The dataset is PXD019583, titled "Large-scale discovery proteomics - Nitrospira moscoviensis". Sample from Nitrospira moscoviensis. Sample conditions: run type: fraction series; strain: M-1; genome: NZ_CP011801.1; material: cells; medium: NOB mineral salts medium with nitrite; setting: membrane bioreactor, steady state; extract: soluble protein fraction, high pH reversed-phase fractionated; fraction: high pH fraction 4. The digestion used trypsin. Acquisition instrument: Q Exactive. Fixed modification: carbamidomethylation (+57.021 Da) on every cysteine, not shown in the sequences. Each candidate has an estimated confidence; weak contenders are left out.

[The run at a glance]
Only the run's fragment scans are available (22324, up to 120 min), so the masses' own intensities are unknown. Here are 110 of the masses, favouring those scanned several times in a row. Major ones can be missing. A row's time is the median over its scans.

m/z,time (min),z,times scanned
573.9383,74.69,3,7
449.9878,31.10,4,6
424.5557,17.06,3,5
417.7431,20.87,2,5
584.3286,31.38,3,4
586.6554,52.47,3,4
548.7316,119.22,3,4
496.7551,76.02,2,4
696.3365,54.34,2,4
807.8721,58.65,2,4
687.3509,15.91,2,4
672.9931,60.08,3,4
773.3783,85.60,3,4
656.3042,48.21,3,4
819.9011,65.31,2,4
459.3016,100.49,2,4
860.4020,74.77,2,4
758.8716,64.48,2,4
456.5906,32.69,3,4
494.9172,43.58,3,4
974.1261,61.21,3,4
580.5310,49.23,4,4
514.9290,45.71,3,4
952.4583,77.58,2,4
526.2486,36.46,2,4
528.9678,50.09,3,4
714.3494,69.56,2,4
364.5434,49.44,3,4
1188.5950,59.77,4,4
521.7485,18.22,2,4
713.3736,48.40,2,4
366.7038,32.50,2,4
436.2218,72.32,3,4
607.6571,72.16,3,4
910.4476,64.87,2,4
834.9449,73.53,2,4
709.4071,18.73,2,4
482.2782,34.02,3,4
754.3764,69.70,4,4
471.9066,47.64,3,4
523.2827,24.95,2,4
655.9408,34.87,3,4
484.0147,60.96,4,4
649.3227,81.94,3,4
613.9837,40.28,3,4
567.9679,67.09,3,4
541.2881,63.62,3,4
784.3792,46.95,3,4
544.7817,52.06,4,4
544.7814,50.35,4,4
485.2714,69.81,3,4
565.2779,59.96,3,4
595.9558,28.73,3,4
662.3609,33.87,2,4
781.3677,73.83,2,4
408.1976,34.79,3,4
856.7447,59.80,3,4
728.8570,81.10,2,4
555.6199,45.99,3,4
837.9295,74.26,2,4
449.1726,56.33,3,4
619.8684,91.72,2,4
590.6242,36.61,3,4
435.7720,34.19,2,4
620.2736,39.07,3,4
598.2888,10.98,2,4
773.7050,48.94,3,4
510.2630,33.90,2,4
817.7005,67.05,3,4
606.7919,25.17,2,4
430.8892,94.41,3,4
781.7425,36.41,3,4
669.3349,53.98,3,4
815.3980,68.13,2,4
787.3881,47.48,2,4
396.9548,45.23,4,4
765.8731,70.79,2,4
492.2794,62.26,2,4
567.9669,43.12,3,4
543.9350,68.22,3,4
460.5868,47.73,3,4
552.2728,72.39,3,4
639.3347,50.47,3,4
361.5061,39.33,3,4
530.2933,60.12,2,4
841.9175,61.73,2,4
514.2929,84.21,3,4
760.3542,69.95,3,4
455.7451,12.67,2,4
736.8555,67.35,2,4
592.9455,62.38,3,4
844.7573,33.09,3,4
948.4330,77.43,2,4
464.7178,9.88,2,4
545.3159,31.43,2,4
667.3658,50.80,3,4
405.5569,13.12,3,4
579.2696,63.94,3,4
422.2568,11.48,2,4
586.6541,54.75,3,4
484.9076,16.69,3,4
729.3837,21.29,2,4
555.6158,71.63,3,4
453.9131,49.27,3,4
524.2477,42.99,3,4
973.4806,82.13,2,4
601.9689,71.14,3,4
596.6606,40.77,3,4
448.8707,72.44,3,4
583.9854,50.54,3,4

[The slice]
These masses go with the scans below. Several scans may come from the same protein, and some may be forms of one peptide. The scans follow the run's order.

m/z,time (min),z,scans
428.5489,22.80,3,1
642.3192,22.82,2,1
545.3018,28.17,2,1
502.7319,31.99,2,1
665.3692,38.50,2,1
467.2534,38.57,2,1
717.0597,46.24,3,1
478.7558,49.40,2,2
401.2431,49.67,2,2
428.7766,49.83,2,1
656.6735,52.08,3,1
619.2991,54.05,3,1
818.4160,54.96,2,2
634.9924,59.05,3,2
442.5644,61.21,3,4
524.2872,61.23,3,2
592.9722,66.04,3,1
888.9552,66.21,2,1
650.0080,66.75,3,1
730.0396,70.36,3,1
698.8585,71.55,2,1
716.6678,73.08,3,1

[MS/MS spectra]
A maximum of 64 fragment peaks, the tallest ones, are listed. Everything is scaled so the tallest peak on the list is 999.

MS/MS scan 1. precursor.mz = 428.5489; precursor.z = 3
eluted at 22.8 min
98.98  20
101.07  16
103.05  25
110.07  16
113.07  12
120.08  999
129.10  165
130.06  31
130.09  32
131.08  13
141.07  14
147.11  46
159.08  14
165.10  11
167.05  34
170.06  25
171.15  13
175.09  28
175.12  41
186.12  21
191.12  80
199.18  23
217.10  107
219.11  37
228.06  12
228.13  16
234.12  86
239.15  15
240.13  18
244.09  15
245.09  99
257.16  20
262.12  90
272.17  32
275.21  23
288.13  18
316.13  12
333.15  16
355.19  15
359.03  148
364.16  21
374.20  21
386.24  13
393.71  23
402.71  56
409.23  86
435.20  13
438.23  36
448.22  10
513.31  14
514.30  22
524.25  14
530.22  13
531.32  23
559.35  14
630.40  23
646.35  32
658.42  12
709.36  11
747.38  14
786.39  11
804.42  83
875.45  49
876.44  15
First choice: FNFAGTDQQKK (confidence 99%)
Protein: Energy-dependent translational throttle protein EttA (yjjK, A0A0K2GK24)
Fragment matches:
98.98  20 none
101.07  16 imm Q
103.05  25 none
110.07  16 none
113.07  12 none
120.08  999 imm F
129.10  165 y1-H2O
130.06  31 none
130.09  32 y1-NH3
131.08  13 internal-GT-CO
141.07  14 internal-GT-H2O
147.11  46 y1
159.08  14 internal-GT
165.10  11 none
167.05  34 none
170.06  25 none
171.15  13 none
175.09  28 none
175.12  41 none
186.12  21 none
191.12  80 internal-FA-CO
199.18  23 none
217.10  107 none
219.11  37 internal-FA
228.06  12 none
228.13  16 none
234.12  86 a2
239.15  15 none
240.13  18 none
244.09  15 internal-DQ
245.09  99 b2-NH3
257.16  20 internal-QK
262.12  90 b2
272.17  32 none
275.21  23 y2
288.13  18 none
316.13  12 none
333.15  16 internal-NFA
355.19  15 none
359.03  148 none
364.16  21 none
374.20  21 y6 2+
386.24  13 y3-NH3
393.71  23 y7-H2O 2+
402.71  56 y7 2+
409.23  86 none
435.20  13 none
438.23  36 y8 2+
448.22  10 none
513.31  14 y4-H2O
514.30  22 y4-NH3
524.25  14 none
530.22  13 none
531.32  23 y4
559.35  14 none
630.40  23 none
646.35  32 y5
658.42  12 none
709.36  11 none
747.38  14 none
786.39  11 none
804.42  83 y7
875.45  49 y8
876.44  15 none

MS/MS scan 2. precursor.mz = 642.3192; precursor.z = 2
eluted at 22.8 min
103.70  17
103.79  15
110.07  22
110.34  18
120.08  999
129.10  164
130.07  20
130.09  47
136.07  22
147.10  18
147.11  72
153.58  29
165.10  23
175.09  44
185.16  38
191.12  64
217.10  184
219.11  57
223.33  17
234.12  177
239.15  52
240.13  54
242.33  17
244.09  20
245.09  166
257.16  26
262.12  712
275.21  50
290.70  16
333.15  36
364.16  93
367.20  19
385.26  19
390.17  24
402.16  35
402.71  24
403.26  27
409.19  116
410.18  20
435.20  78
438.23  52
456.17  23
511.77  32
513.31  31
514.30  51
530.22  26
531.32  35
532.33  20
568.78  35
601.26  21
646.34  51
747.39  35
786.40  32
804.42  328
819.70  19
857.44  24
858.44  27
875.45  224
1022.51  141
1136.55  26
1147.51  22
Same neutral mass as scan 1, in a different charge state and at about the same time. Shared peaks include that scan's y1, y2, y4, y5, y7, y7 2+, y8 and y8 2+.
First choice: FNFAGTDQQKK (confidence 99%)
Protein: Energy-dependent translational throttle protein EttA (yjjK, A0A0K2GK24)
Fragment matches:
103.70  17 none
103.79  15 none
110.07  22 none
110.34  18 none
120.08  999 imm F
129.10  164 y1-H2O
130.07  20 none
130.09  47 y1-NH3
136.07  22 none
147.10  18 none
147.11  72 y1
153.58  29 none
165.10  23 none
175.09  44 none
185.16  38 none
191.12  64 internal-FA-CO
217.10  184 none
219.11  57 internal-FA
223.33  17 none
234.12  177 a2
239.15  52 none
240.13  54 none
242.33  17 none
244.09  20 internal-DQ
245.09  166 b2-NH3
257.16  26 internal-QK
262.12  712 b2
275.21  50 y2
290.70  16 none
333.15  36 internal-NFA
364.16  93 none
367.20  19 none
385.26  19 none
390.17  24 internal-NFAG
402.16  35 internal-GTDQ
402.71  24 y7 2+
403.26  27 y3
409.19  116 b3
410.18  20 none
435.20  78 none
438.23  52 y8 2+
456.17  23 none
511.77  32 y9 2+
513.31  31 y4-H2O
514.30  51 y4-NH3
530.22  26 none
531.32  35 y4
532.33  20 none
568.78  35 y10 2+
601.26  21 none
646.34  51 y5
747.39  35 y6
786.40  32 y7-H2O
804.42  328 y7
819.70  19 none
857.44  24 y8-H2O
858.44  27 y8-NH3
875.45  224 y8
1022.51  141 y9
1136.55  26 y10
1147.51  22 none

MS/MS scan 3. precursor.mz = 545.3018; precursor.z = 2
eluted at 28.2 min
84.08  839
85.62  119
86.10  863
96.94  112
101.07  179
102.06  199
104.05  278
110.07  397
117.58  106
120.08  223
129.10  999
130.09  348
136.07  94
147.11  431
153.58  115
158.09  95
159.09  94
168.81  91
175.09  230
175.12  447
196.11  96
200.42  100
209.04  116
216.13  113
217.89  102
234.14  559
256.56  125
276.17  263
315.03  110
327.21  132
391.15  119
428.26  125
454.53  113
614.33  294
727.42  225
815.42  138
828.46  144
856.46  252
First choice: RAVTWLESK (confidence 99%)
Protein: Squalene--hopene cyclase (shc, A0A0K2G895)
Fragment matches:
84.08  839 imm K-NH3
85.62  119 none
86.10  863 imm L/I
96.94  112 none
101.07  179 none
102.06  199 imm E
104.05  278 none
110.07  397 none
117.58  106 none
120.08  223 none
129.10  999 y1-H2O
130.09  348 y1-NH3
136.07  94 none
147.11  431 y1
153.58  115 none
158.09  95 none
159.09  94 imm W
168.81  91 none
175.09  230 none
175.12  447 none
196.11  96 none
200.42  100 none
209.04  116 none
216.13  113 y2-H2O
217.89  102 none
234.14  559 y2
256.56  125 none
276.17  263 none
315.03  110 none
327.21  132 b3
391.15  119 none
428.26  125 b4
454.53  113 none
614.33  294 b5
727.42  225 b6
815.42  138 none
828.46  144 a7
856.46  252 b7

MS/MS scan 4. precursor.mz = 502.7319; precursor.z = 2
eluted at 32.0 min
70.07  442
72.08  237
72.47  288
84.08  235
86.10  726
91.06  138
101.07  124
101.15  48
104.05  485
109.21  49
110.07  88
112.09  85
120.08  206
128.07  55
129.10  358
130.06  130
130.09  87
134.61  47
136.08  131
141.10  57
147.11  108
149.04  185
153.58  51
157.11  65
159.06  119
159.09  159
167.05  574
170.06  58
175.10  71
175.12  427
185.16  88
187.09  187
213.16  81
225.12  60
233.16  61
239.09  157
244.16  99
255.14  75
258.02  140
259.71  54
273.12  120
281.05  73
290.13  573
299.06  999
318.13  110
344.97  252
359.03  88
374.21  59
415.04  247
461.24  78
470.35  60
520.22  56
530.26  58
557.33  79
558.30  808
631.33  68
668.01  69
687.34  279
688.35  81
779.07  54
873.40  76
First choice: MWEPSAQR (confidence 99%)
Protein: Phosphate-binding protein (sphX, A0A0K2GJR8)
Fragment matches:
70.07  442 imm P
72.08  237 none
72.47  288 none
84.08  235 none
86.10  726 none
91.06  138 none
101.07  124 imm Q
101.15  48 none
104.05  485 imm M
109.21  49 none
110.07  88 none
112.09  85 imm R-NH3
120.08  206 none
128.07  55 none
129.10  358 none
130.06  130 none
130.09  87 none
134.61  47 none
136.08  131 none
141.10  57 none
147.11  108 none
149.04  185 none
153.58  51 none
157.11  65 y1-H2O
159.06  119 none
159.09  159 imm W
167.05  574 none
170.06  58 none
175.10  71 none
175.12  427 y1
185.16  88 none
187.09  187 none
213.16  81 none
225.12  60 none
233.16  61 none
239.09  157 none
244.16  99 none
255.14  75 none
258.02  140 none
259.71  54 none
273.12  120 none
281.05  73 none
290.13  573 a2
299.06  999 none
318.13  110 b2
344.97  252 none
359.03  88 none
374.21  59 y3
415.04  247 none
461.24  78 y4
470.35  60 none
520.22  56 none
530.26  58 none
557.33  79 none
558.30  808 y5
631.33  68 none
668.01  69 none
687.34  279 y6
688.35  81 none
779.07  54 none
873.40  76 y7

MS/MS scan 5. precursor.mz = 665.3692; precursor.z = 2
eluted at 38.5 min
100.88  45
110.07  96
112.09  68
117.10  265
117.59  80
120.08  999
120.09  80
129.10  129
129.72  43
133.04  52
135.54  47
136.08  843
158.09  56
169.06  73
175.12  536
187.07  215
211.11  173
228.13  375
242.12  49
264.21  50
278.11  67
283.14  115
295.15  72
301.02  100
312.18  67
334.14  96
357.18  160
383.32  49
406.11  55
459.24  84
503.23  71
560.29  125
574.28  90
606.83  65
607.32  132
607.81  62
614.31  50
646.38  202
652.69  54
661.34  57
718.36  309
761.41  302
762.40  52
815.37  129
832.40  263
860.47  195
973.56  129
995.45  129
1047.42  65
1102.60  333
First choice: VQELVDTLKER (confidence 99%)
Protein: Citramalate synthase (NITMOv2_4464, A0A0K2GIQ1)
Fragment matches:
100.88  45 none
110.07  96 none
112.09  68 imm R-NH3
117.10  265 none
117.59  80 none
120.08  999 none
120.09  80 none
129.10  129 none
129.72  43 none
133.04  52 none
135.54  47 none
136.08  843 none
158.09  56 y1-NH3
169.06  73 none
175.12  536 y1
187.07  215 none
211.11  173 b2-NH3
228.13  375 b2
242.12  49 none
264.21  50 none
278.11  67 none
283.14  115 none
295.15  72 none
301.02  100 none
312.18  67 none
334.14  96 none
357.18  160 b3
383.32  49 none
406.11  55 none
459.24  84 none
503.23  71 none
560.29  125 none
574.28  90 none
606.83  65 y10-H2O 2+
607.32  132 y10-NH3 2+
607.81  62 none
614.31  50 none
646.38  202 y5
652.69  54 none
661.34  57 none
718.36  309 none
761.41  302 y6
762.40  52 none
815.37  129 none
832.40  263 none
860.47  195 y7
973.56  129 y8
995.45  129 none
1047.42  65 none
1102.60  333 y9
Further peaks fit a co-eluting peptide: EGFYNGTTFHR, charge 2, m/z 664.80; its peaks: 187.07 b2 | 312.18 y2 | 334.14 b3 | 459.24 y3 | 560.29 y4 | 661.34 y5 | 718.36 y6 | 832.40 y7

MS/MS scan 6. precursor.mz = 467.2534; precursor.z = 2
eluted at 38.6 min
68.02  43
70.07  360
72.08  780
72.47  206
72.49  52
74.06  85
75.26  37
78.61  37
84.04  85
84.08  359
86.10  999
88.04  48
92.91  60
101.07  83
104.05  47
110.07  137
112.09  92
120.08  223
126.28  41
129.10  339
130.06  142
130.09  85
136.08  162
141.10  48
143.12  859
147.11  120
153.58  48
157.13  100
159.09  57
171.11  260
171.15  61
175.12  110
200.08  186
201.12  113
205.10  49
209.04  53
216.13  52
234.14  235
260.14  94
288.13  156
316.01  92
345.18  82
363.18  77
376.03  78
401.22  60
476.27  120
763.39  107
Compared with scan 3, the neutral mass is about 156.10 Da lighter. Recurring here: that scan's y1 and y2. Moved by the same mass: scan 3's b3 to 171.11 (b2 here).
First choice: AVTWLESK (confidence 99%)
Protein: Squalene--hopene cyclase (shc, A0A0K2G895)
Fragment matches:
68.02  43 none
70.07  360 none
72.08  780 imm V
72.47  206 none
72.49  52 none
74.06  85 imm T
75.26  37 none
78.61  37 none
84.04  85 imm E-H2O
84.08  359 imm K-NH3
86.10  999 imm L/I
88.04  48 none
92.91  60 none
101.07  83 none
104.05  47 none
110.07  137 none
112.09  92 none
120.08  223 none
126.28  41 none
129.10  339 y1-H2O
130.06  142 none
130.09  85 y1-NH3
136.08  162 none
141.10  48 none
143.12  859 a2
147.11  120 y1
153.58  48 none
157.13  100 none
159.09  57 imm W
171.11  260 b2
171.15  61 none
175.12  110 none
200.08  186 none
201.12  113 internal-VT
205.10  49 none
209.04  53 none
216.13  52 y2-H2O
234.14  235 y2
260.14  94 internal-TW-CO
288.13  156 internal-TW
316.01  92 none
345.18  82 y3-H2O
363.18  77 y3
376.03  78 none
401.22  60 internal-TWL
476.27  120 y4
763.39  107 y6

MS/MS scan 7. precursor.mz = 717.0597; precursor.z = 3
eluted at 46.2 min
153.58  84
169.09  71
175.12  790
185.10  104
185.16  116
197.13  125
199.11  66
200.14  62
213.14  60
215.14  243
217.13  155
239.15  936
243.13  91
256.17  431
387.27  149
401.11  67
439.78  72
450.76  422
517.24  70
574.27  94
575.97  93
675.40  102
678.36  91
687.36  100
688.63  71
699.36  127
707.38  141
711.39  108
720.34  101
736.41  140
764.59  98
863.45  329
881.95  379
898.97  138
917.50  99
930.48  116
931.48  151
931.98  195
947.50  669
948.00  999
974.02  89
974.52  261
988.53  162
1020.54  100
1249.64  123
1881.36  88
First choice: VRPAPGASPTLSDREVEVLR (confidence 90%)
Protein: Putative Fimbriae Z protein (NITMOv2_3919, A0A0K2GHG9)
Fragment matches:
153.58  84 none
169.09  71 internal-PA
175.12  790 y1
185.10  104 none
185.16  116 none
197.13  125 internal-TL-H2O
199.11  66 internal-PT
200.14  62 none
213.14  60 none
215.14  243 internal-TL
217.13  155 none
239.15  936 b2-NH3
243.13  91 none
256.17  431 b2
387.27  149 y3
401.11  67 none
439.78  72 none
450.76  422 y7 2+
517.24  70 none
574.27  94 none
575.97  93 none
675.40  102 none
678.36  91 none
687.36  100 none
688.63  71 none
699.36  127 none
707.38  141 y12 2+
711.39  108 p-NH3 3+
720.34  101 none
736.41  140 b8
764.59  98 none
863.45  329 y16 2+
881.95  379 b17 2+
898.97  138 y17 2+
917.50  99 none
930.48  116 none
931.48  151 b18 2+
931.98  195 b18 2+ iso1
947.50  669 y18 2+
948.00  999 y18 2+ iso1
974.02  89 none
974.52  261 none
988.53  162 none
1020.54  100 none
1249.64  123 b13
1881.36  88 none

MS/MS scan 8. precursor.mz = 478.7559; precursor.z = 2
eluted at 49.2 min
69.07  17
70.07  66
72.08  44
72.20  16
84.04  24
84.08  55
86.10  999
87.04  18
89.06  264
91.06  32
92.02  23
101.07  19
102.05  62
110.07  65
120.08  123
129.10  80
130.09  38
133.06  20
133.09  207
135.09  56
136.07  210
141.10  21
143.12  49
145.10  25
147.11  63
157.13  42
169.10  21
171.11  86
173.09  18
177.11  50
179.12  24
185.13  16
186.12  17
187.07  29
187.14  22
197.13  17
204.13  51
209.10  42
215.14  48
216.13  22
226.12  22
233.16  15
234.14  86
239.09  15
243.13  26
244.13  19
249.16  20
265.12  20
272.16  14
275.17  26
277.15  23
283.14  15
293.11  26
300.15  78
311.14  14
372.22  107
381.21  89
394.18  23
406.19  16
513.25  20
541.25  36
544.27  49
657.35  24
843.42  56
First choice: LGELYFSK (confidence 99%)
Protein: Uncharacterized protein (NITMOv2_3620, A0A0K2GHC3)
Fragment matches:
69.07  17 none
70.07  66 none
72.08  44 none
72.20  16 none
84.04  24 imm E-H2O
84.08  55 imm K-NH3
86.10  999 imm L/I
87.04  18 none
89.06  264 none
91.06  32 none
92.02  23 none
101.07  19 none
102.05  62 imm E
110.07  65 none
120.08  123 imm F
129.10  80 y1-H2O
130.09  38 y1-NH3
133.06  20 none
133.09  207 none
135.09  56 none
136.07  210 imm Y
141.10  21 none
143.12  49 a2
145.10  25 none
147.11  63 y1
157.13  42 none
169.10  21 none
171.11  86 b2
173.09  18 none
177.11  50 none
179.12  24 none
185.13  16 none
186.12  17 none
187.07  29 internal-GE
187.14  22 none
197.13  17 none
204.13  51 none
209.10  42 none
215.14  48 internal-EL-CO
216.13  22 y2-H2O
226.12  22 none
233.16  15 none
234.14  86 y2
239.09  15 none
243.13  26 internal-EL
244.13  19 none
249.16  20 internal-LY-CO
265.12  20 none
272.16  14 a3
275.17  26 none
277.15  23 internal-LY
283.14  15 internal-YF-CO
293.11  26 none
300.15  78 b3
311.14  14 internal-YF
372.22  107 none
381.21  89 y3
394.18  23 none
406.19  16 internal-ELY
513.25  20 none
541.25  36 none
544.27  49 y4
657.35  24 y5
843.42  56 y7

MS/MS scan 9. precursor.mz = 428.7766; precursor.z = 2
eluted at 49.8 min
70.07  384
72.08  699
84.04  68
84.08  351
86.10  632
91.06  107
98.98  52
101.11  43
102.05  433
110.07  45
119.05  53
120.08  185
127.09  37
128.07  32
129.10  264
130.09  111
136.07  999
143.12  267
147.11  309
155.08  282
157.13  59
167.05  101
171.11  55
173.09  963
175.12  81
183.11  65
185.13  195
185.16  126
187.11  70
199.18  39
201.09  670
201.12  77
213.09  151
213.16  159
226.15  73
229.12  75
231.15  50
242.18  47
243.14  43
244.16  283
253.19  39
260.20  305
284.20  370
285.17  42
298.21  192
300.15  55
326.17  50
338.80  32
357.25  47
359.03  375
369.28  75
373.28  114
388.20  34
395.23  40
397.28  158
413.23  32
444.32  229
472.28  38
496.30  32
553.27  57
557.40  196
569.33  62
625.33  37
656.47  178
First choice: AEVIALLK (confidence 99%)
Protein: Energy-dependent translational throttle protein EttA (yjjK, A0A0K2GK24)
Fragment matches:
70.07  384 none
72.08  699 imm V
84.04  68 imm E-H2O
84.08  351 imm K-NH3
86.10  632 imm L/I
91.06  107 none
98.98  52 none
101.11  43 imm K
102.05  433 imm E
110.07  45 none
119.05  53 none
120.08  185 none
127.09  37 none
128.07  32 none
129.10  264 y1-H2O
130.09  111 y1-NH3
136.07  999 none
143.12  267 none
147.11  309 y1
155.08  282 none
157.13  59 none
167.05  101 none
171.11  55 none
173.09  963 a2
175.12  81 none
183.11  65 none
185.13  195 none
185.16  126 none
187.11  70 none
199.18  39 none
201.09  670 b2
201.12  77 none
213.09  151 none
213.16  159 none
226.15  73 none
229.12  75 none
231.15  50 none
242.18  47 y2-H2O
243.14  43 none
244.16  283 none
253.19  39 none
260.20  305 y2
284.20  370 internal-VIA
285.17  42 none
298.21  192 internal-IAL
300.15  55 b3
326.17  50 none
338.80  32 none
357.25  47 none
359.03  375 none
369.28  75 none
373.28  114 y3
388.20  34 none
395.23  40 b4-H2O
397.28  158 internal-VIAL
413.23  32 b4
444.32  229 y4
472.28  38 none
496.30  32 none
553.27  57 none
557.40  196 y5
569.33  62 none
625.33  37 none
656.47  178 y6

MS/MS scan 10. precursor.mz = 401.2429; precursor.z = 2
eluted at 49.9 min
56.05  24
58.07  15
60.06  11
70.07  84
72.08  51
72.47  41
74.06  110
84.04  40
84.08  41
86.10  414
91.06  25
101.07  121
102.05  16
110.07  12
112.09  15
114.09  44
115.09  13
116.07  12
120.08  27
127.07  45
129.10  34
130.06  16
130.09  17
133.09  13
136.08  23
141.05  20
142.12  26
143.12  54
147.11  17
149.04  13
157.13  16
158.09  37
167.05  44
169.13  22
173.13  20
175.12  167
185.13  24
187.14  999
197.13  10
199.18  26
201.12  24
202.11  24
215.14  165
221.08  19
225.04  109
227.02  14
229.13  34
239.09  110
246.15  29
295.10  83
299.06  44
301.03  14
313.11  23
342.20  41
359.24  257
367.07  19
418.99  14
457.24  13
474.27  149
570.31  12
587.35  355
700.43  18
First choice: TLLDLAR (confidence 99%)
Protein: Putative Fimbriae Z protein (NITMOv2_3919, A0A0K2GHG9)
Fragment matches:
56.05  24 none
58.07  15 none
60.06  11 none
70.07  84 none
72.08  51 none
72.47  41 none
74.06  110 a1
84.04  40 none
84.08  41 none
86.10  414 imm L/I
91.06  25 none
101.07  121 none
102.05  16 none
110.07  12 none
112.09  15 imm R-NH3
114.09  44 none
115.09  13 none
116.07  12 none
120.08  27 none
127.07  45 none
129.10  34 none
130.06  16 none
130.09  17 none
133.09  13 none
136.08  23 none
141.05  20 none
142.12  26 none
143.12  54 none
147.11  17 none
149.04  13 none
157.13  16 internal-LA-CO
158.09  37 y1-NH3
167.05  44 none
169.13  22 none
173.13  20 none
175.12  167 y1
185.13  24 internal-LA
187.14  999 a2
197.13  10 b2-H2O
199.18  26 none
201.12  24 none
202.11  24 none
215.14  165 b2
221.08  19 none
225.04  109 none
227.02  14 none
229.13  34 y2-NH3
239.09  110 none
246.15  29 y2
295.10  83 none
299.06  44 none
301.03  14 none
313.11  23 none
342.20  41 y6-NH3 2+
359.24  257 y3
367.07  19 none
418.99  14 none
457.24  13 y4-NH3
474.27  149 y4
570.31  12 none
587.35  355 y5
700.43  18 y6

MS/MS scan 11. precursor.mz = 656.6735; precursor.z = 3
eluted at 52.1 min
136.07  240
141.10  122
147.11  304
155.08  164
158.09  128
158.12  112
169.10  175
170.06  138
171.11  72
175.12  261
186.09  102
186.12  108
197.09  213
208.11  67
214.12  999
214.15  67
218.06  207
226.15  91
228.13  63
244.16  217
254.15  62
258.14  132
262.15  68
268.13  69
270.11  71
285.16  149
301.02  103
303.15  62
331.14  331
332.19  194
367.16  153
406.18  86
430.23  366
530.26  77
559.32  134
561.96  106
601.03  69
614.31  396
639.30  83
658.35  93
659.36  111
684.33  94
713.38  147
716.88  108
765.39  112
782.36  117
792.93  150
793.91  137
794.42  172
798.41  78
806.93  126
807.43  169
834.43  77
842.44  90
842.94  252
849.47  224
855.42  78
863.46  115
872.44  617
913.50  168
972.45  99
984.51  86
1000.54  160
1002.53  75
First choice: VNAPGPN(deam)GFLKPTDNIGQK (confidence 98%)
Protein: DUF4331 domain-containing protein (NITMOv2_0564, A0A0K2G7U3)
Fragment matches:
136.07  240 none
141.10  122 none
147.11  304 y1
155.08  164 none
158.09  128 none
158.12  112 none
169.10  175 none
170.06  138 none
171.11  72 none
175.12  261 none
186.09  102 none
186.12  108 a2
197.09  213 b2-NH3
208.11  67 none
214.12  999 b2
214.15  67 none
218.06  207 none
226.15  91 none
228.13  63 none
244.16  217 none
254.15  62 none
258.14  132 y2-NH3
262.15  68 none
268.13  69 b3-NH3
270.11  71 internal-GPN(deam)
285.16  149 b3
301.02  103 none
303.15  62 none
331.14  331 none
332.19  194 y3
367.16  153 internal-PGPN(deam)
406.18  86 none
430.23  366 none
530.26  77 none
559.32  134 y5
561.96  106 y16 3+
601.03  69 none
614.31  396 none
639.30  83 none
658.35  93 internal-PN(deam)GFLK
659.36  111 y12 2+
684.33  94 none
713.38  147 none
716.88  108 y13 2+
765.39  112 y14 2+
782.36  117 none
792.93  150 none
793.91  137 y15 2+
794.42  172 y15 2+ iso1
798.41  78 none
806.93  126 none
807.43  169 none
834.43  77 none
842.44  90 y16 2+
842.94  252 none
849.47  224 none
855.42  78 y8-NH3
863.46  115 none
872.44  617 y8
913.50  168 none
972.45  99 none
984.51  86 p 2+
1000.54  160 y9
1002.53  75 none

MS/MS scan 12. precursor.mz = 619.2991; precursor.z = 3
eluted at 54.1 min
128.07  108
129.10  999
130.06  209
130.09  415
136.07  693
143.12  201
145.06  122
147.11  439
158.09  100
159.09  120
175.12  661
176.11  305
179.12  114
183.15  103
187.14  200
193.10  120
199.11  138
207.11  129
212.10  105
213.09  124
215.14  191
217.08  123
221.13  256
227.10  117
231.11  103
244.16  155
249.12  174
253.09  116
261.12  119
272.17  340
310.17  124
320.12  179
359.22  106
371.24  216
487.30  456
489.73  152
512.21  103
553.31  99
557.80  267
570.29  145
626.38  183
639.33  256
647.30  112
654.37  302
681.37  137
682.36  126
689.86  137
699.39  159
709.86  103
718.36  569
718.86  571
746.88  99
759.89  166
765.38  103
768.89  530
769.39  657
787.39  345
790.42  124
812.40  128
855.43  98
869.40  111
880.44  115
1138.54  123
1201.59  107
First choice: DGFTGTYTNISPDGVRR (confidence 99%)
Protein: SGNH hydrolase-type esterase domain-containing protein (NITMOv2_0347, A0A0K2G773)
Fragment matches:
128.07  108 none
129.10  999 none
130.06  209 none
130.09  415 none
136.07  693 imm Y
143.12  201 none
145.06  122 a2
147.11  439 none
158.09  100 y1-NH3
159.09  120 none
175.12  661 y1
176.11  305 none
179.12  114 none
183.15  103 none
187.14  200 none
193.10  120 none
199.11  138 none
207.11  129 none
212.10  105 none
213.09  124 none
215.14  191 none
217.08  123 none
221.13  256 none
227.10  117 none
231.11  103 none
244.16  155 y4 2+
249.12  174 none
253.09  116 none
261.12  119 none
272.17  340 none
310.17  124 none
320.12  179 b3
359.22  106 none
371.24  216 none
487.30  456 y4
489.73  152 none
512.21  103 none
553.31  99 none
557.80  267 y10 2+
570.29  145 none
626.38  183 none
639.33  256 y11 2+
647.30  112 none
654.37  302 none
681.37  137 y6-H2O
682.36  126 y6-NH3
689.86  137 y12 2+
699.39  159 y6
709.86  103 y13-NH3 2+
718.36  569 y13 2+
718.86  571 y13 2+ iso1
746.88  99 none
759.89  166 y14-H2O 2+
765.38  103 none
768.89  530 y14 2+
769.39  657 y7-NH3
787.39  345 none
790.42  124 none
812.40  128 none
855.43  98 none
869.40  111 none
880.44  115 none
1138.54  123 none
1201.59  107 none
Further peaks fit a co-eluting peptide: TLRPWPEEEIREATK, charge 3, m/z 618.99; its peaks: 147.11 y1 | 215.14 b2 | 371.24 b3 | 654.37 b5 | 1138.54 b9 | 1201.59 y10

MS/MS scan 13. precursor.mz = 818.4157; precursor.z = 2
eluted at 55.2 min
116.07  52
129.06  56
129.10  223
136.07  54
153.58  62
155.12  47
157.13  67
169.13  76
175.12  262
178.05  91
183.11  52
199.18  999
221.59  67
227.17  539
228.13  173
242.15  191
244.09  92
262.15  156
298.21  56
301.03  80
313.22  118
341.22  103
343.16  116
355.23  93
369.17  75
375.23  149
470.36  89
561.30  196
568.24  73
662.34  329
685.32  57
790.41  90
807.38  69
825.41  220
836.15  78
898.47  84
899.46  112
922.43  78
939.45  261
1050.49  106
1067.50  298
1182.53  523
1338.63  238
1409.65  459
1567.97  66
First choice: IIAGVDQNYTGEISR (confidence 99%)
Protein: Energy-dependent translational throttle protein EttA (yjjK, A0A0K2GK24)
Fragment matches:
116.07  52 none
129.06  56 internal-AG
129.10  223 none
136.07  54 imm Y
153.58  62 none
155.12  47 none
157.13  67 none
169.13  76 none
175.12  262 y1
178.05  91 none
183.11  52 none
199.18  999 a2
221.59  67 none
227.17  539 b2
228.13  173 internal-AGV
242.15  191 internal-IAG
244.09  92 internal-DQ
262.15  156 y2
298.21  56 b3
301.03  80 none
313.22  118 none
341.22  103 internal-IAGV
343.16  116 internal-VDQ
355.23  93 b4
369.17  75 none
375.23  149 y3
470.36  89 none
561.30  196 y5
568.24  73 none
662.34  329 y6
685.32  57 none
790.41  90 none
807.38  69 none
825.41  220 y7
836.15  78 none
898.47  84 none
899.46  112 none
922.43  78 y8-NH3
939.45  261 y8
1050.49  106 none
1067.50  298 y9
1182.53  523 y10
1338.63  238 y12
1409.65  459 y13
1567.97  66 none

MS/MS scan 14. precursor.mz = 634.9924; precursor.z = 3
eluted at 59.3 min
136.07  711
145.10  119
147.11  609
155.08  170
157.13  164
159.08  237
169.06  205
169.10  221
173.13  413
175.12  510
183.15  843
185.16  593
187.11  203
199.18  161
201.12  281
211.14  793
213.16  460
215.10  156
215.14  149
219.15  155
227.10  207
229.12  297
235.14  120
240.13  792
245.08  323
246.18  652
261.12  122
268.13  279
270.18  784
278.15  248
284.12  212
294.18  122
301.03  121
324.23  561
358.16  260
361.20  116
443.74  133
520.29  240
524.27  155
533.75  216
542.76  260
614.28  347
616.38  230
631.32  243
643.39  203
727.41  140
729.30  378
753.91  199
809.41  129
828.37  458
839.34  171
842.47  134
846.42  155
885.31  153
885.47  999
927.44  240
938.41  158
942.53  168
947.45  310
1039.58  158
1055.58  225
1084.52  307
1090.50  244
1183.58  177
First choice: (pyro)-QGVEPLLVHTGQHYDVK (confidence 99%)
Protein: UDP-N-acetylglucosamine 2-epimerase-like protein (NITMOv2_3399, A0A0K2GFR0)
Fragment matches:
136.07  711 imm Y
145.10  119 none
147.11  609 y1
155.08  170 none
157.13  164 none
159.08  237 none
169.06  205 b2
169.10  221 none
173.13  413 none
175.12  510 none
183.15  843 none
185.16  593 none
187.11  203 none
199.18  161 none
201.12  281 none
211.14  793 none
213.16  460 none
215.10  156 none
215.14  149 none
219.15  155 none
227.10  207 none
229.12  297 none
235.14  120 none
240.13  792 a3
245.08  323 none
246.18  652 y2
261.12  122 none
268.13  279 b3
270.18  784 none
278.15  248 none
284.12  212 none
294.18  122 none
301.03  121 none
324.23  561 internal-PLL
358.16  260 none
361.20  116 y3
443.74  133 none
520.29  240 none
524.27  155 y4
533.75  216 y9-H2O 2+
542.76  260 y9 2+
614.28  347 none
616.38  230 none
631.32  243 none
643.39  203 none
727.41  140 none
729.30  378 none
753.91  199 y13 2+
809.41  129 y14-H2O 2+
828.37  458 none
839.34  171 none
842.47  134 none
846.42  155 y7
885.31  153 none
885.47  999 none
927.44  240 none
938.41  158 none
942.53  168 none
947.45  310 y8
1039.58  158 none
1055.58  225 none
1084.52  307 y9
1090.50  244 none
1183.58  177 y10

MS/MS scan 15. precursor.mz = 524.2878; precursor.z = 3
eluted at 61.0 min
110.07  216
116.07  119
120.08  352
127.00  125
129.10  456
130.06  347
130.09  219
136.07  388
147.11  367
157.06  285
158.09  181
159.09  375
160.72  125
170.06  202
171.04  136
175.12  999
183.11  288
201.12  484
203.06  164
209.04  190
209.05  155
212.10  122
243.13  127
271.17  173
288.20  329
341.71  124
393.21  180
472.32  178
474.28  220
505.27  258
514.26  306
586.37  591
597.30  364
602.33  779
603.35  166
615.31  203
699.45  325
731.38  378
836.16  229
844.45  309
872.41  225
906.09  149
First choice: RLEDTQELNALLR (confidence 99%)
Protein: UDP-N-acetylglucosamine 2-epimerase-like protein (NITMOv2_3399, A0A0K2GFR0)
Fragment matches:
110.07  216 none
116.07  119 none
120.08  352 none
127.00  125 none
129.10  456 none
130.06  347 none
130.09  219 none
136.07  388 none
147.11  367 none
157.06  285 none
158.09  181 y1-NH3
159.09  375 none
160.72  125 none
170.06  202 none
171.04  136 none
175.12  999 y1
183.11  288 none
201.12  484 none
203.06  164 none
209.04  190 none
209.05  155 none
212.10  122 none
243.13  127 none
271.17  173 y2-NH3
288.20  329 y2
341.71  124 none
393.21  180 none
472.32  178 y4
474.28  220 none
505.27  258 none
514.26  306 b4
586.37  591 y5
597.30  364 b5-H2O
602.33  779 none
603.35  166 none
615.31  203 b5
699.45  325 y6
731.38  378 none
836.16  229 none
844.45  309 none
872.41  225 b7
906.09  149 none

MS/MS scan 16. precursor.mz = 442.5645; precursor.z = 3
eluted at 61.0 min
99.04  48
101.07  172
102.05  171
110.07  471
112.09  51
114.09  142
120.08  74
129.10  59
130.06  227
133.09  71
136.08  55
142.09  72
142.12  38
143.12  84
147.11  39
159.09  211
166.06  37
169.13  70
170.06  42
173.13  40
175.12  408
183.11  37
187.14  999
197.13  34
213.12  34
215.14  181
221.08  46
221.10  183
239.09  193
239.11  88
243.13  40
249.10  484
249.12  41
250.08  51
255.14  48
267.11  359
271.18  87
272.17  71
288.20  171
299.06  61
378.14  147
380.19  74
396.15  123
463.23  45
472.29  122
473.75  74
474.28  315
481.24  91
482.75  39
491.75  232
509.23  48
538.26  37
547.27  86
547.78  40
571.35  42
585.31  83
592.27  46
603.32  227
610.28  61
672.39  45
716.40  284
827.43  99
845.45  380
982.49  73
First choice: TLEHELEWIR (confidence 99%)
Protein: Energy-dependent translational throttle protein EttA (yjjK, A0A0K2GK24)
Fragment matches:
99.04  48 none
101.07  172 none
102.05  171 imm E
110.07  471 imm H
112.09  51 imm R-NH3
114.09  142 none
120.08  74 none
129.10  59 none
130.06  227 none
133.09  71 none
136.08  55 none
142.09  72 none
142.12  38 none
143.12  84 none
147.11  39 none
159.09  211 imm W
166.06  37 none
169.13  70 none
170.06  42 none
173.13  40 none
175.12  408 y1
183.11  37 none
187.14  999 a2
197.13  34 b2-H2O
213.12  34 none
215.14  181 b2
221.08  46 none
221.10  183 none
239.09  193 none
239.11  88 internal-EH-CO
243.13  40 internal-LE
249.10  484 internal-EH-H2O
249.12  41 none
250.08  51 none
255.14  48 none
267.11  359 internal-EH
271.18  87 y2-NH3
272.17  71 none
288.20  171 y2
299.06  61 none
378.14  147 internal-EHE-H2O
380.19  74 internal-LEH
396.15  123 internal-EHE
463.23  45 b4-H2O
472.29  122 none
473.75  74 none
474.28  315 y3
481.24  91 b4
482.75  39 y7-H2O 2+
491.75  232 y7 2+
509.23  48 internal-LEHE
538.26  37 none
547.27  86 y8-H2O 2+
547.78  40 none
571.35  42 none
585.31  83 y4-H2O
592.27  46 b5-H2O
603.32  227 y4
610.28  61 b5
672.39  45 none
716.40  284 y5
827.43  99 none
845.45  380 y6
982.49  73 none

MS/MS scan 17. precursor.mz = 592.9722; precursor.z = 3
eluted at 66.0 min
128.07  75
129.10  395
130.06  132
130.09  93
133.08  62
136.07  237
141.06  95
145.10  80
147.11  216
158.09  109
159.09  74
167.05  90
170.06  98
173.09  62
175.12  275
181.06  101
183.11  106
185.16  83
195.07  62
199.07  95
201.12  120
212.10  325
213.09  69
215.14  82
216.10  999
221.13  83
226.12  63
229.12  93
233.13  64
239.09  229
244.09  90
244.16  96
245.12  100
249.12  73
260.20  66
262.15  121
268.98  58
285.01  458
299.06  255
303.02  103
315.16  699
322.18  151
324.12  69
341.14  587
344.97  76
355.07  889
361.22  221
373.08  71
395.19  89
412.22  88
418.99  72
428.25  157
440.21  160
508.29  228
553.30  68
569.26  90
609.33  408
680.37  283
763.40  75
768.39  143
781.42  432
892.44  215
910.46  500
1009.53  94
First choice: SQVLPNEVETATFVSR (confidence 99%)
Protein: Inosine-5'-monophosphate dehydrogenase (guaB, A0A0K2G9X3)
Fragment matches:
128.07  75 none
129.10  395 none
130.06  132 none
130.09  93 none
133.08  62 none
136.07  237 none
141.06  95 none
145.10  80 internal-TA-CO
147.11  216 none
158.09  109 y1-NH3
159.09  74 none
167.05  90 none
170.06  98 none
173.09  62 internal-TA
175.12  275 y1
181.06  101 none
183.11  106 none
185.16  83 none
195.07  62 none
199.07  95 b2-NH3
201.12  120 internal-EV-CO
212.10  325 internal-PN
213.09  69 none
215.14  82 none
216.10  999 b2
221.13  83 internal-TF-CO
226.12  63 none
229.12  93 internal-EV
233.13  64 none
239.09  229 none
244.09  90 internal-NE
244.16  96 none
245.12  100 y2-NH3
249.12  73 internal-TF
260.20  66 none
262.15  121 y2
268.98  58 none
285.01  458 none
299.06  255 none
303.02  103 none
315.16  699 b3
322.18  151 none
324.12  69 none
341.14  587 internal-PNE
344.97  76 none
355.07  889 none
361.22  221 y3
373.08  71 none
395.19  89 none
412.22  88 none
418.99  72 none
428.25  157 b4
440.21  160 internal-PNEV
508.29  228 y4
553.30  68 none
569.26  90 internal-PNEVE
609.33  408 y5
680.37  283 y6
763.40  75 y7-H2O
768.39  143 b7
781.42  432 y7
892.44  215 none
910.46  500 y8
1009.53  94 y9

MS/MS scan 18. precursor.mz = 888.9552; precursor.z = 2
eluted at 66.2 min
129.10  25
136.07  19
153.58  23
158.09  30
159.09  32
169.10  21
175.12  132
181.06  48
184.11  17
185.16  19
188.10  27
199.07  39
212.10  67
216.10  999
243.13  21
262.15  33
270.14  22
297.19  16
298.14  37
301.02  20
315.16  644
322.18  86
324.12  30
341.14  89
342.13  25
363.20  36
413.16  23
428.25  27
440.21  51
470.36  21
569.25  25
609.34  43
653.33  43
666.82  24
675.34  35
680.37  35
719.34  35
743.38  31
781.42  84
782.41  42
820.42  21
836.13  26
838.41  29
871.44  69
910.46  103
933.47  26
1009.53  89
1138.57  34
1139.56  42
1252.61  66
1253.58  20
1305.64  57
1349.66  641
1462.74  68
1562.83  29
The same neutral mass as scan 17, at another charge and at about the same time. The peaks in common include that scan's b4, y1, y2, y5, y6, y7, y8 and y9.
First choice: SQVLPNEVETATFVSR (confidence 99%)
Protein: Inosine-5'-monophosphate dehydrogenase (guaB, A0A0K2G9X3)
Fragment matches:
129.10  25 none
136.07  19 none
153.58  23 none
158.09  30 y1-NH3
159.09  32 none
169.10  21 none
175.12  132 y1
181.06  48 none
184.11  17 internal-PN-CO
185.16  19 none
188.10  27 a2
199.07  39 b2-NH3
212.10  67 internal-PN
216.10  999 b2
243.13  21 none
262.15  33 y2
270.14  22 none
297.19  16 none
298.14  37 b3-NH3
301.02  20 none
315.16  644 b3
322.18  86 none
324.12  30 none
341.14  89 internal-PNE
342.13  25 none
363.20  36 none
413.16  23 none
428.25  27 b4
440.21  51 internal-PNEV
470.36  21 none
569.25  25 internal-PNEVE
609.34  43 y5
653.33  43 none
666.82  24 y12-NH3 2+
675.34  35 y12 2+
680.37  35 y6
719.34  35 none
743.38  31 none
781.42  84 y7
782.41  42 none
820.42  21 none
836.13  26 none
838.41  29 none
871.44  69 none
910.46  103 y8
933.47  26 none
1009.53  89 y9
1138.57  34 y10
1139.56  42 y10 iso1
1252.61  66 y11
1253.58  20 none
1305.64  57 none
1349.66  641 y12
1462.74  68 y13
1562.83  29 none

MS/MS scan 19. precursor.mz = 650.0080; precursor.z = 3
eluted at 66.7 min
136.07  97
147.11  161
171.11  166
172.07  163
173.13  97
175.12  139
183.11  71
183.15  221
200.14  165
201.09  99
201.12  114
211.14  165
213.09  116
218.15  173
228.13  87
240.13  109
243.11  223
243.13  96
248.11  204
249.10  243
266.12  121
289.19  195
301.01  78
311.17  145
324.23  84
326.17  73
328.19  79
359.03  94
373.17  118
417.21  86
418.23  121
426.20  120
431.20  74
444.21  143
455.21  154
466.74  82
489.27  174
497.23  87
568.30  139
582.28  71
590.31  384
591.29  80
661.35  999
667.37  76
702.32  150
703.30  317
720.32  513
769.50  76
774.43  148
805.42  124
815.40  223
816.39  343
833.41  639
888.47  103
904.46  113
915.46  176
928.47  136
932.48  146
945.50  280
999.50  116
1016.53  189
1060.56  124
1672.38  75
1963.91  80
First choice: QHPDLELVAGNIATAEAAK (confidence 99%)
Protein: Inosine-5'-monophosphate dehydrogenase (guaB, A0A0K2G9X3)
Fragment matches:
136.07  97 none
147.11  161 y1
171.11  166 internal-VA
172.07  163 internal-GN
173.13  97 none
175.12  139 none
183.11  71 none
183.15  221 none
200.14  165 y2-H2O
201.09  99 internal-AE
201.12  114 y2-NH3
211.14  165 none
213.09  116 internal-PD
218.15  173 y2
228.13  87 internal-NI
240.13  109 none
243.11  223 internal-AGN
243.13  96 internal-LE
248.11  204 b2-H2O
249.10  243 b2-NH3
266.12  121 b2
289.19  195 y3
301.01  78 none
311.17  145 none
324.23  84 none
326.17  73 internal-PDL
328.19  79 none
359.03  94 none
373.17  118 internal-ATAE
417.21  86 b7 2+
418.23  121 y4
426.20  120 none
431.20  74 none
444.21  143 none
455.21  154 internal-PDLE
466.74  82 b8 2+
489.27  174 y5
497.23  87 none
568.30  139 internal-PDLEL
582.28  71 none
590.31  384 y6
591.29  80 b5
661.35  999 y7
667.37  76 none
702.32  150 b6-H2O
703.30  317 b6-NH3
720.32  513 b6
769.50  76 none
774.43  148 y8
805.42  124 a7
815.40  223 b7-H2O
816.39  343 b7-NH3
833.41  639 b7
888.47  103 y9
904.46  113 none
915.46  176 b8-NH3
928.47  136 y10-NH3
932.48  146 b8
945.50  280 y10
999.50  116 y11-NH3
1016.53  189 y11
1060.56  124 none
1672.38  75 none
1963.91  80 none

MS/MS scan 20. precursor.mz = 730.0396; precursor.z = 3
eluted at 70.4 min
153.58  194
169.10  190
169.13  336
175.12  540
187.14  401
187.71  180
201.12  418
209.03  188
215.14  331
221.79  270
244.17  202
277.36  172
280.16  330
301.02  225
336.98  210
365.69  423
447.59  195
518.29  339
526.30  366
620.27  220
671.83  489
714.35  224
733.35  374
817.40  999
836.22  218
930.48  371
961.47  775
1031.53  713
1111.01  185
First choice: KSESGMILDPVTISPDETIR (confidence 99%)
Protein: Inosine-5'-monophosphate dehydrogenase (guaB, A0A0K2G9X3)
Fragment matches:
153.58  194 none
169.10  190 none
169.13  336 none
175.12  540 y1
187.14  401 internal-TI-CO
187.71  180 none
201.12  418 internal-VT
209.03  188 none
215.14  331 internal-TI
221.79  270 none
244.17  202 none
277.36  172 none
280.16  330 none
301.02  225 none
336.98  210 none
365.69  423 y6 2+
447.59  195 none
518.29  339 y4
526.30  366 none
620.27  220 b6
671.83  489 y12 2+
714.35  224 none
733.35  374 b7
817.40  999 y7
836.22  218 none
930.48  371 y8
961.47  775 b9
1031.53  713 y9
1111.01  185 none

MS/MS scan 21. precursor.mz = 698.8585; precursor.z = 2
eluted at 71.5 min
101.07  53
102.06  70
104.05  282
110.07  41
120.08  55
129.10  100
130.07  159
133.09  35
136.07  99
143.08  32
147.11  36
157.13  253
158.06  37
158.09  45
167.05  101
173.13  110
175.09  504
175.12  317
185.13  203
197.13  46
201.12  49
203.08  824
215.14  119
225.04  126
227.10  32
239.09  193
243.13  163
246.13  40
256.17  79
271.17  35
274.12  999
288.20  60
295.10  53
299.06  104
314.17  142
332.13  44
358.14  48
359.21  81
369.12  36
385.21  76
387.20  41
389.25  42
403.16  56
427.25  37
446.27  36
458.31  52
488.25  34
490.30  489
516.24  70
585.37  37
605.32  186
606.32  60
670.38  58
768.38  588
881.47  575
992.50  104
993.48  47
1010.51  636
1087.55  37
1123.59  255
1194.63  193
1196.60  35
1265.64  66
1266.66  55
First choice: MAALEIYDTTLR (confidence 99%)
Protein: Citramalate synthase (NITMOv2_4464, A0A0K2GIQ1)
Fragment matches:
101.07  53 none
102.06  70 imm E
104.05  282 imm M
110.07  41 none
120.08  55 none
129.10  100 none
130.07  159 none
133.09  35 none
136.07  99 imm Y
143.08  32 internal-AA
147.11  36 none
157.13  253 internal-AL-CO
158.06  37 none
158.09  45 y1-NH3
167.05  101 none
173.13  110 none
175.09  504 a2
175.12  317 y1
185.13  203 internal-AL
197.13  46 internal-TL-H2O
201.12  49 none
203.08  824 b2
215.14  119 internal-TL
225.04  126 none
227.10  32 none
239.09  193 none
243.13  163 internal-LE
246.13  40 a3
256.17  79 internal-AAL
271.17  35 y2-NH3
274.12  999 b3
288.20  60 y2
295.10  53 none
299.06  104 none
314.17  142 internal-ALE
332.13  44 none
358.14  48 none
359.21  81 a4
369.12  36 none
385.21  76 internal-AALE
387.20  41 b4
389.25  42 y3
403.16  56 none
427.25  37 internal-ALEI
446.27  36 none
458.31  52 none
488.25  34 a5
490.30  489 y4
516.24  70 b5
585.37  37 none
605.32  186 y5
606.32  60 none
670.38  58 none
768.38  588 y6
881.47  575 y7
992.50  104 y8-H2O
993.48  47 y8-NH3
1010.51  636 y8
1087.55  37 none
1123.59  255 y9
1194.63  193 y10
1196.60  35 none
1265.64  66 none
1266.66  55 none

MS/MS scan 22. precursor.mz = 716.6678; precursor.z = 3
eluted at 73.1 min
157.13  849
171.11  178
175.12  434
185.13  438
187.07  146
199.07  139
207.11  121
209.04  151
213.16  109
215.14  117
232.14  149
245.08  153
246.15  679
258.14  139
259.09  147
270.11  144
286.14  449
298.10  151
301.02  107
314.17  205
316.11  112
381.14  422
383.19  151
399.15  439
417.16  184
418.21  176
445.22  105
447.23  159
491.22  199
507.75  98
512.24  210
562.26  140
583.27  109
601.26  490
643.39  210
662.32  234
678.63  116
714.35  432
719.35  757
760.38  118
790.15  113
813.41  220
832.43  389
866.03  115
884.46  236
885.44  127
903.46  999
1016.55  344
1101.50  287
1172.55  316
First choice: ALEEGLESFAGCAVISSHDR (confidence 90%)
Protein: Energy-dependent translational throttle protein EttA (yjjK, A0A0K2GK24)
Fragment matches:
157.13  849 a2
171.11  178 none
175.12  434 y1
185.13  438 b2
187.07  146 none
199.07  139 none
207.11  121 none
209.04  151 none
213.16  109 none
215.14  117 none
232.14  149 none
245.08  153 none
246.15  679 none
258.14  139 none
259.09  147 none
270.11  144 none
286.14  449 none
298.10  151 none
301.02  107 none
314.17  205 b3
316.11  112 none
381.14  422 none
383.19  151 none
399.15  439 none
417.16  184 none
418.21  176 none
445.22  105 none
447.23  159 none
491.22  199 none
507.75  98 none
512.24  210 none
562.26  140 none
583.27  109 y5-H2O
601.26  490 y5
643.39  210 none
662.32  234 none
678.63  116 none
714.35  432 y6
719.35  757 none
760.38  118 none
790.15  113 none
813.41  220 y7
832.43  389 none
866.03  115 none
884.46  236 y8
885.44  127 none
903.46  999 none
1016.55  344 none
1101.50  287 y10
1172.55  316 y11
Further peaks fit a co-eluting peptide: EDATIALGMIGDAR, charge 2, m/z 716.85; its peaks: 245.08 b2 | 246.15 y2 | 316.11 b3 | 417.16 b4 | 662.32 y6 | 719.35 y7 | 832.43 y8 | 903.46 y9 | 1016.55 y10

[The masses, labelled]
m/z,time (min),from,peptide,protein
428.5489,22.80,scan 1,FNFAGTDQQKK,yjjK
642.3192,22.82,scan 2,FNFAGTDQQKK,yjjK
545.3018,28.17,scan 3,RAVTWLESK,shc
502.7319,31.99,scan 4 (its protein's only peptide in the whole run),MWEPSAQR,sphX (rests on one peptide)
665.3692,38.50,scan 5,VQELVDTLKER,Citramalate synthase (A0A0K2GIQ1)
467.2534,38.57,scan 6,AVTWLESK,shc
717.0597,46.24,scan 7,VRPAPGASPTLSDREVEVLR,Putative Fimbriae Z protein (A0A0K2GHG9)
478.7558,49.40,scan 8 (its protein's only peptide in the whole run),LGELYFSK,Uncharacterized protein (A0A0K2GHC3) (rests on one peptide)
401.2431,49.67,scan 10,TLLDLAR,Putative Fimbriae Z protein (A0A0K2GHG9)
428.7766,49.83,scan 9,AEVIALLK,yjjK
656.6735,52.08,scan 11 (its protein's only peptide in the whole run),VNAPGPN(deam)GFLKPTDNIGQK,DUF4331 domain-containing protein (A0A0K2G7U3) (rests on one peptide)
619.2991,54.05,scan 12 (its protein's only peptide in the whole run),DGFTGTYTNISPDGVRR,SGNH hydrolase-type esterase domain-containing protein (A0A0K2G773) (rests on one peptide)
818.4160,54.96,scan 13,IIAGVDQNYTGEISR,yjjK
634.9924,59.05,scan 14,(pyro)-QGVEPLLVHTGQHYDVK,UDP-N-acetylglucosamine 2-epimerase-like protein (A0A0K2GFR0)
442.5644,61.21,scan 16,TLEHELEWIR,yjjK
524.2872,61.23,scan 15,RLEDTQELNALLR,UDP-N-acetylglucosamine 2-epimerase-like protein (A0A0K2GFR0)
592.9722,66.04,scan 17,SQVLPNEVETATFVSR,guaB
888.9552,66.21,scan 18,SQVLPNEVETATFVSR,guaB
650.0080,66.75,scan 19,QHPDLELVAGNIATAEAAK,guaB
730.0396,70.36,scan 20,KSESGMILDPVTISPDETIR,guaB
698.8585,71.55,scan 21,MAALEIYDTTLR,Citramalate synthase (A0A0K2GIQ1)
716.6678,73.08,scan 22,ALEEGLESFAGCAVISSHDR,yjjK

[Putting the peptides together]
- Scans 1, 2, 9, 13, 16 and 22: 5 peptides of Energy-dependent translational throttle protein EttA (yjjK, A0A0K2GK24). These scans cover residues 55-69, 99-106, 273-282, 435-445 and 486-505 of its 560 residues.
- Scans 3 and 6: 2 peptides of Squalene--hopene cyclase (shc, A0A0K2G895). These scans cover residues 591-599 of its 725 residues.
- Scans 5 and 21: 2 peptides of Citramalate synthase (NITMOv2_4464, A0A0K2GIQ1). These scans cover residues 1-12 and 355-365 of its 520 residues.
- Scans 7 and 10: 2 peptides of Putative Fimbriae Z protein (NITMOv2_3919, A0A0K2GHG9). These scans cover residues 124-143 and 180-186 of its 195 residues.
- Scans 14 and 15: 2 peptides of UDP-N-acetylglucosamine 2-epimerase-like protein (NITMOv2_3399, A0A0K2GFR0). These scans cover residues 27-43 and 243-255 of its 372 residues.
- Scans 17, 18, 19 and 20: 3 peptides of Inosine-5'-monophosphate dehydrogenase (guaB, A0A0K2G9X3). These scans cover residues 22-37, 89-108 and 266-284 of its 488 residues.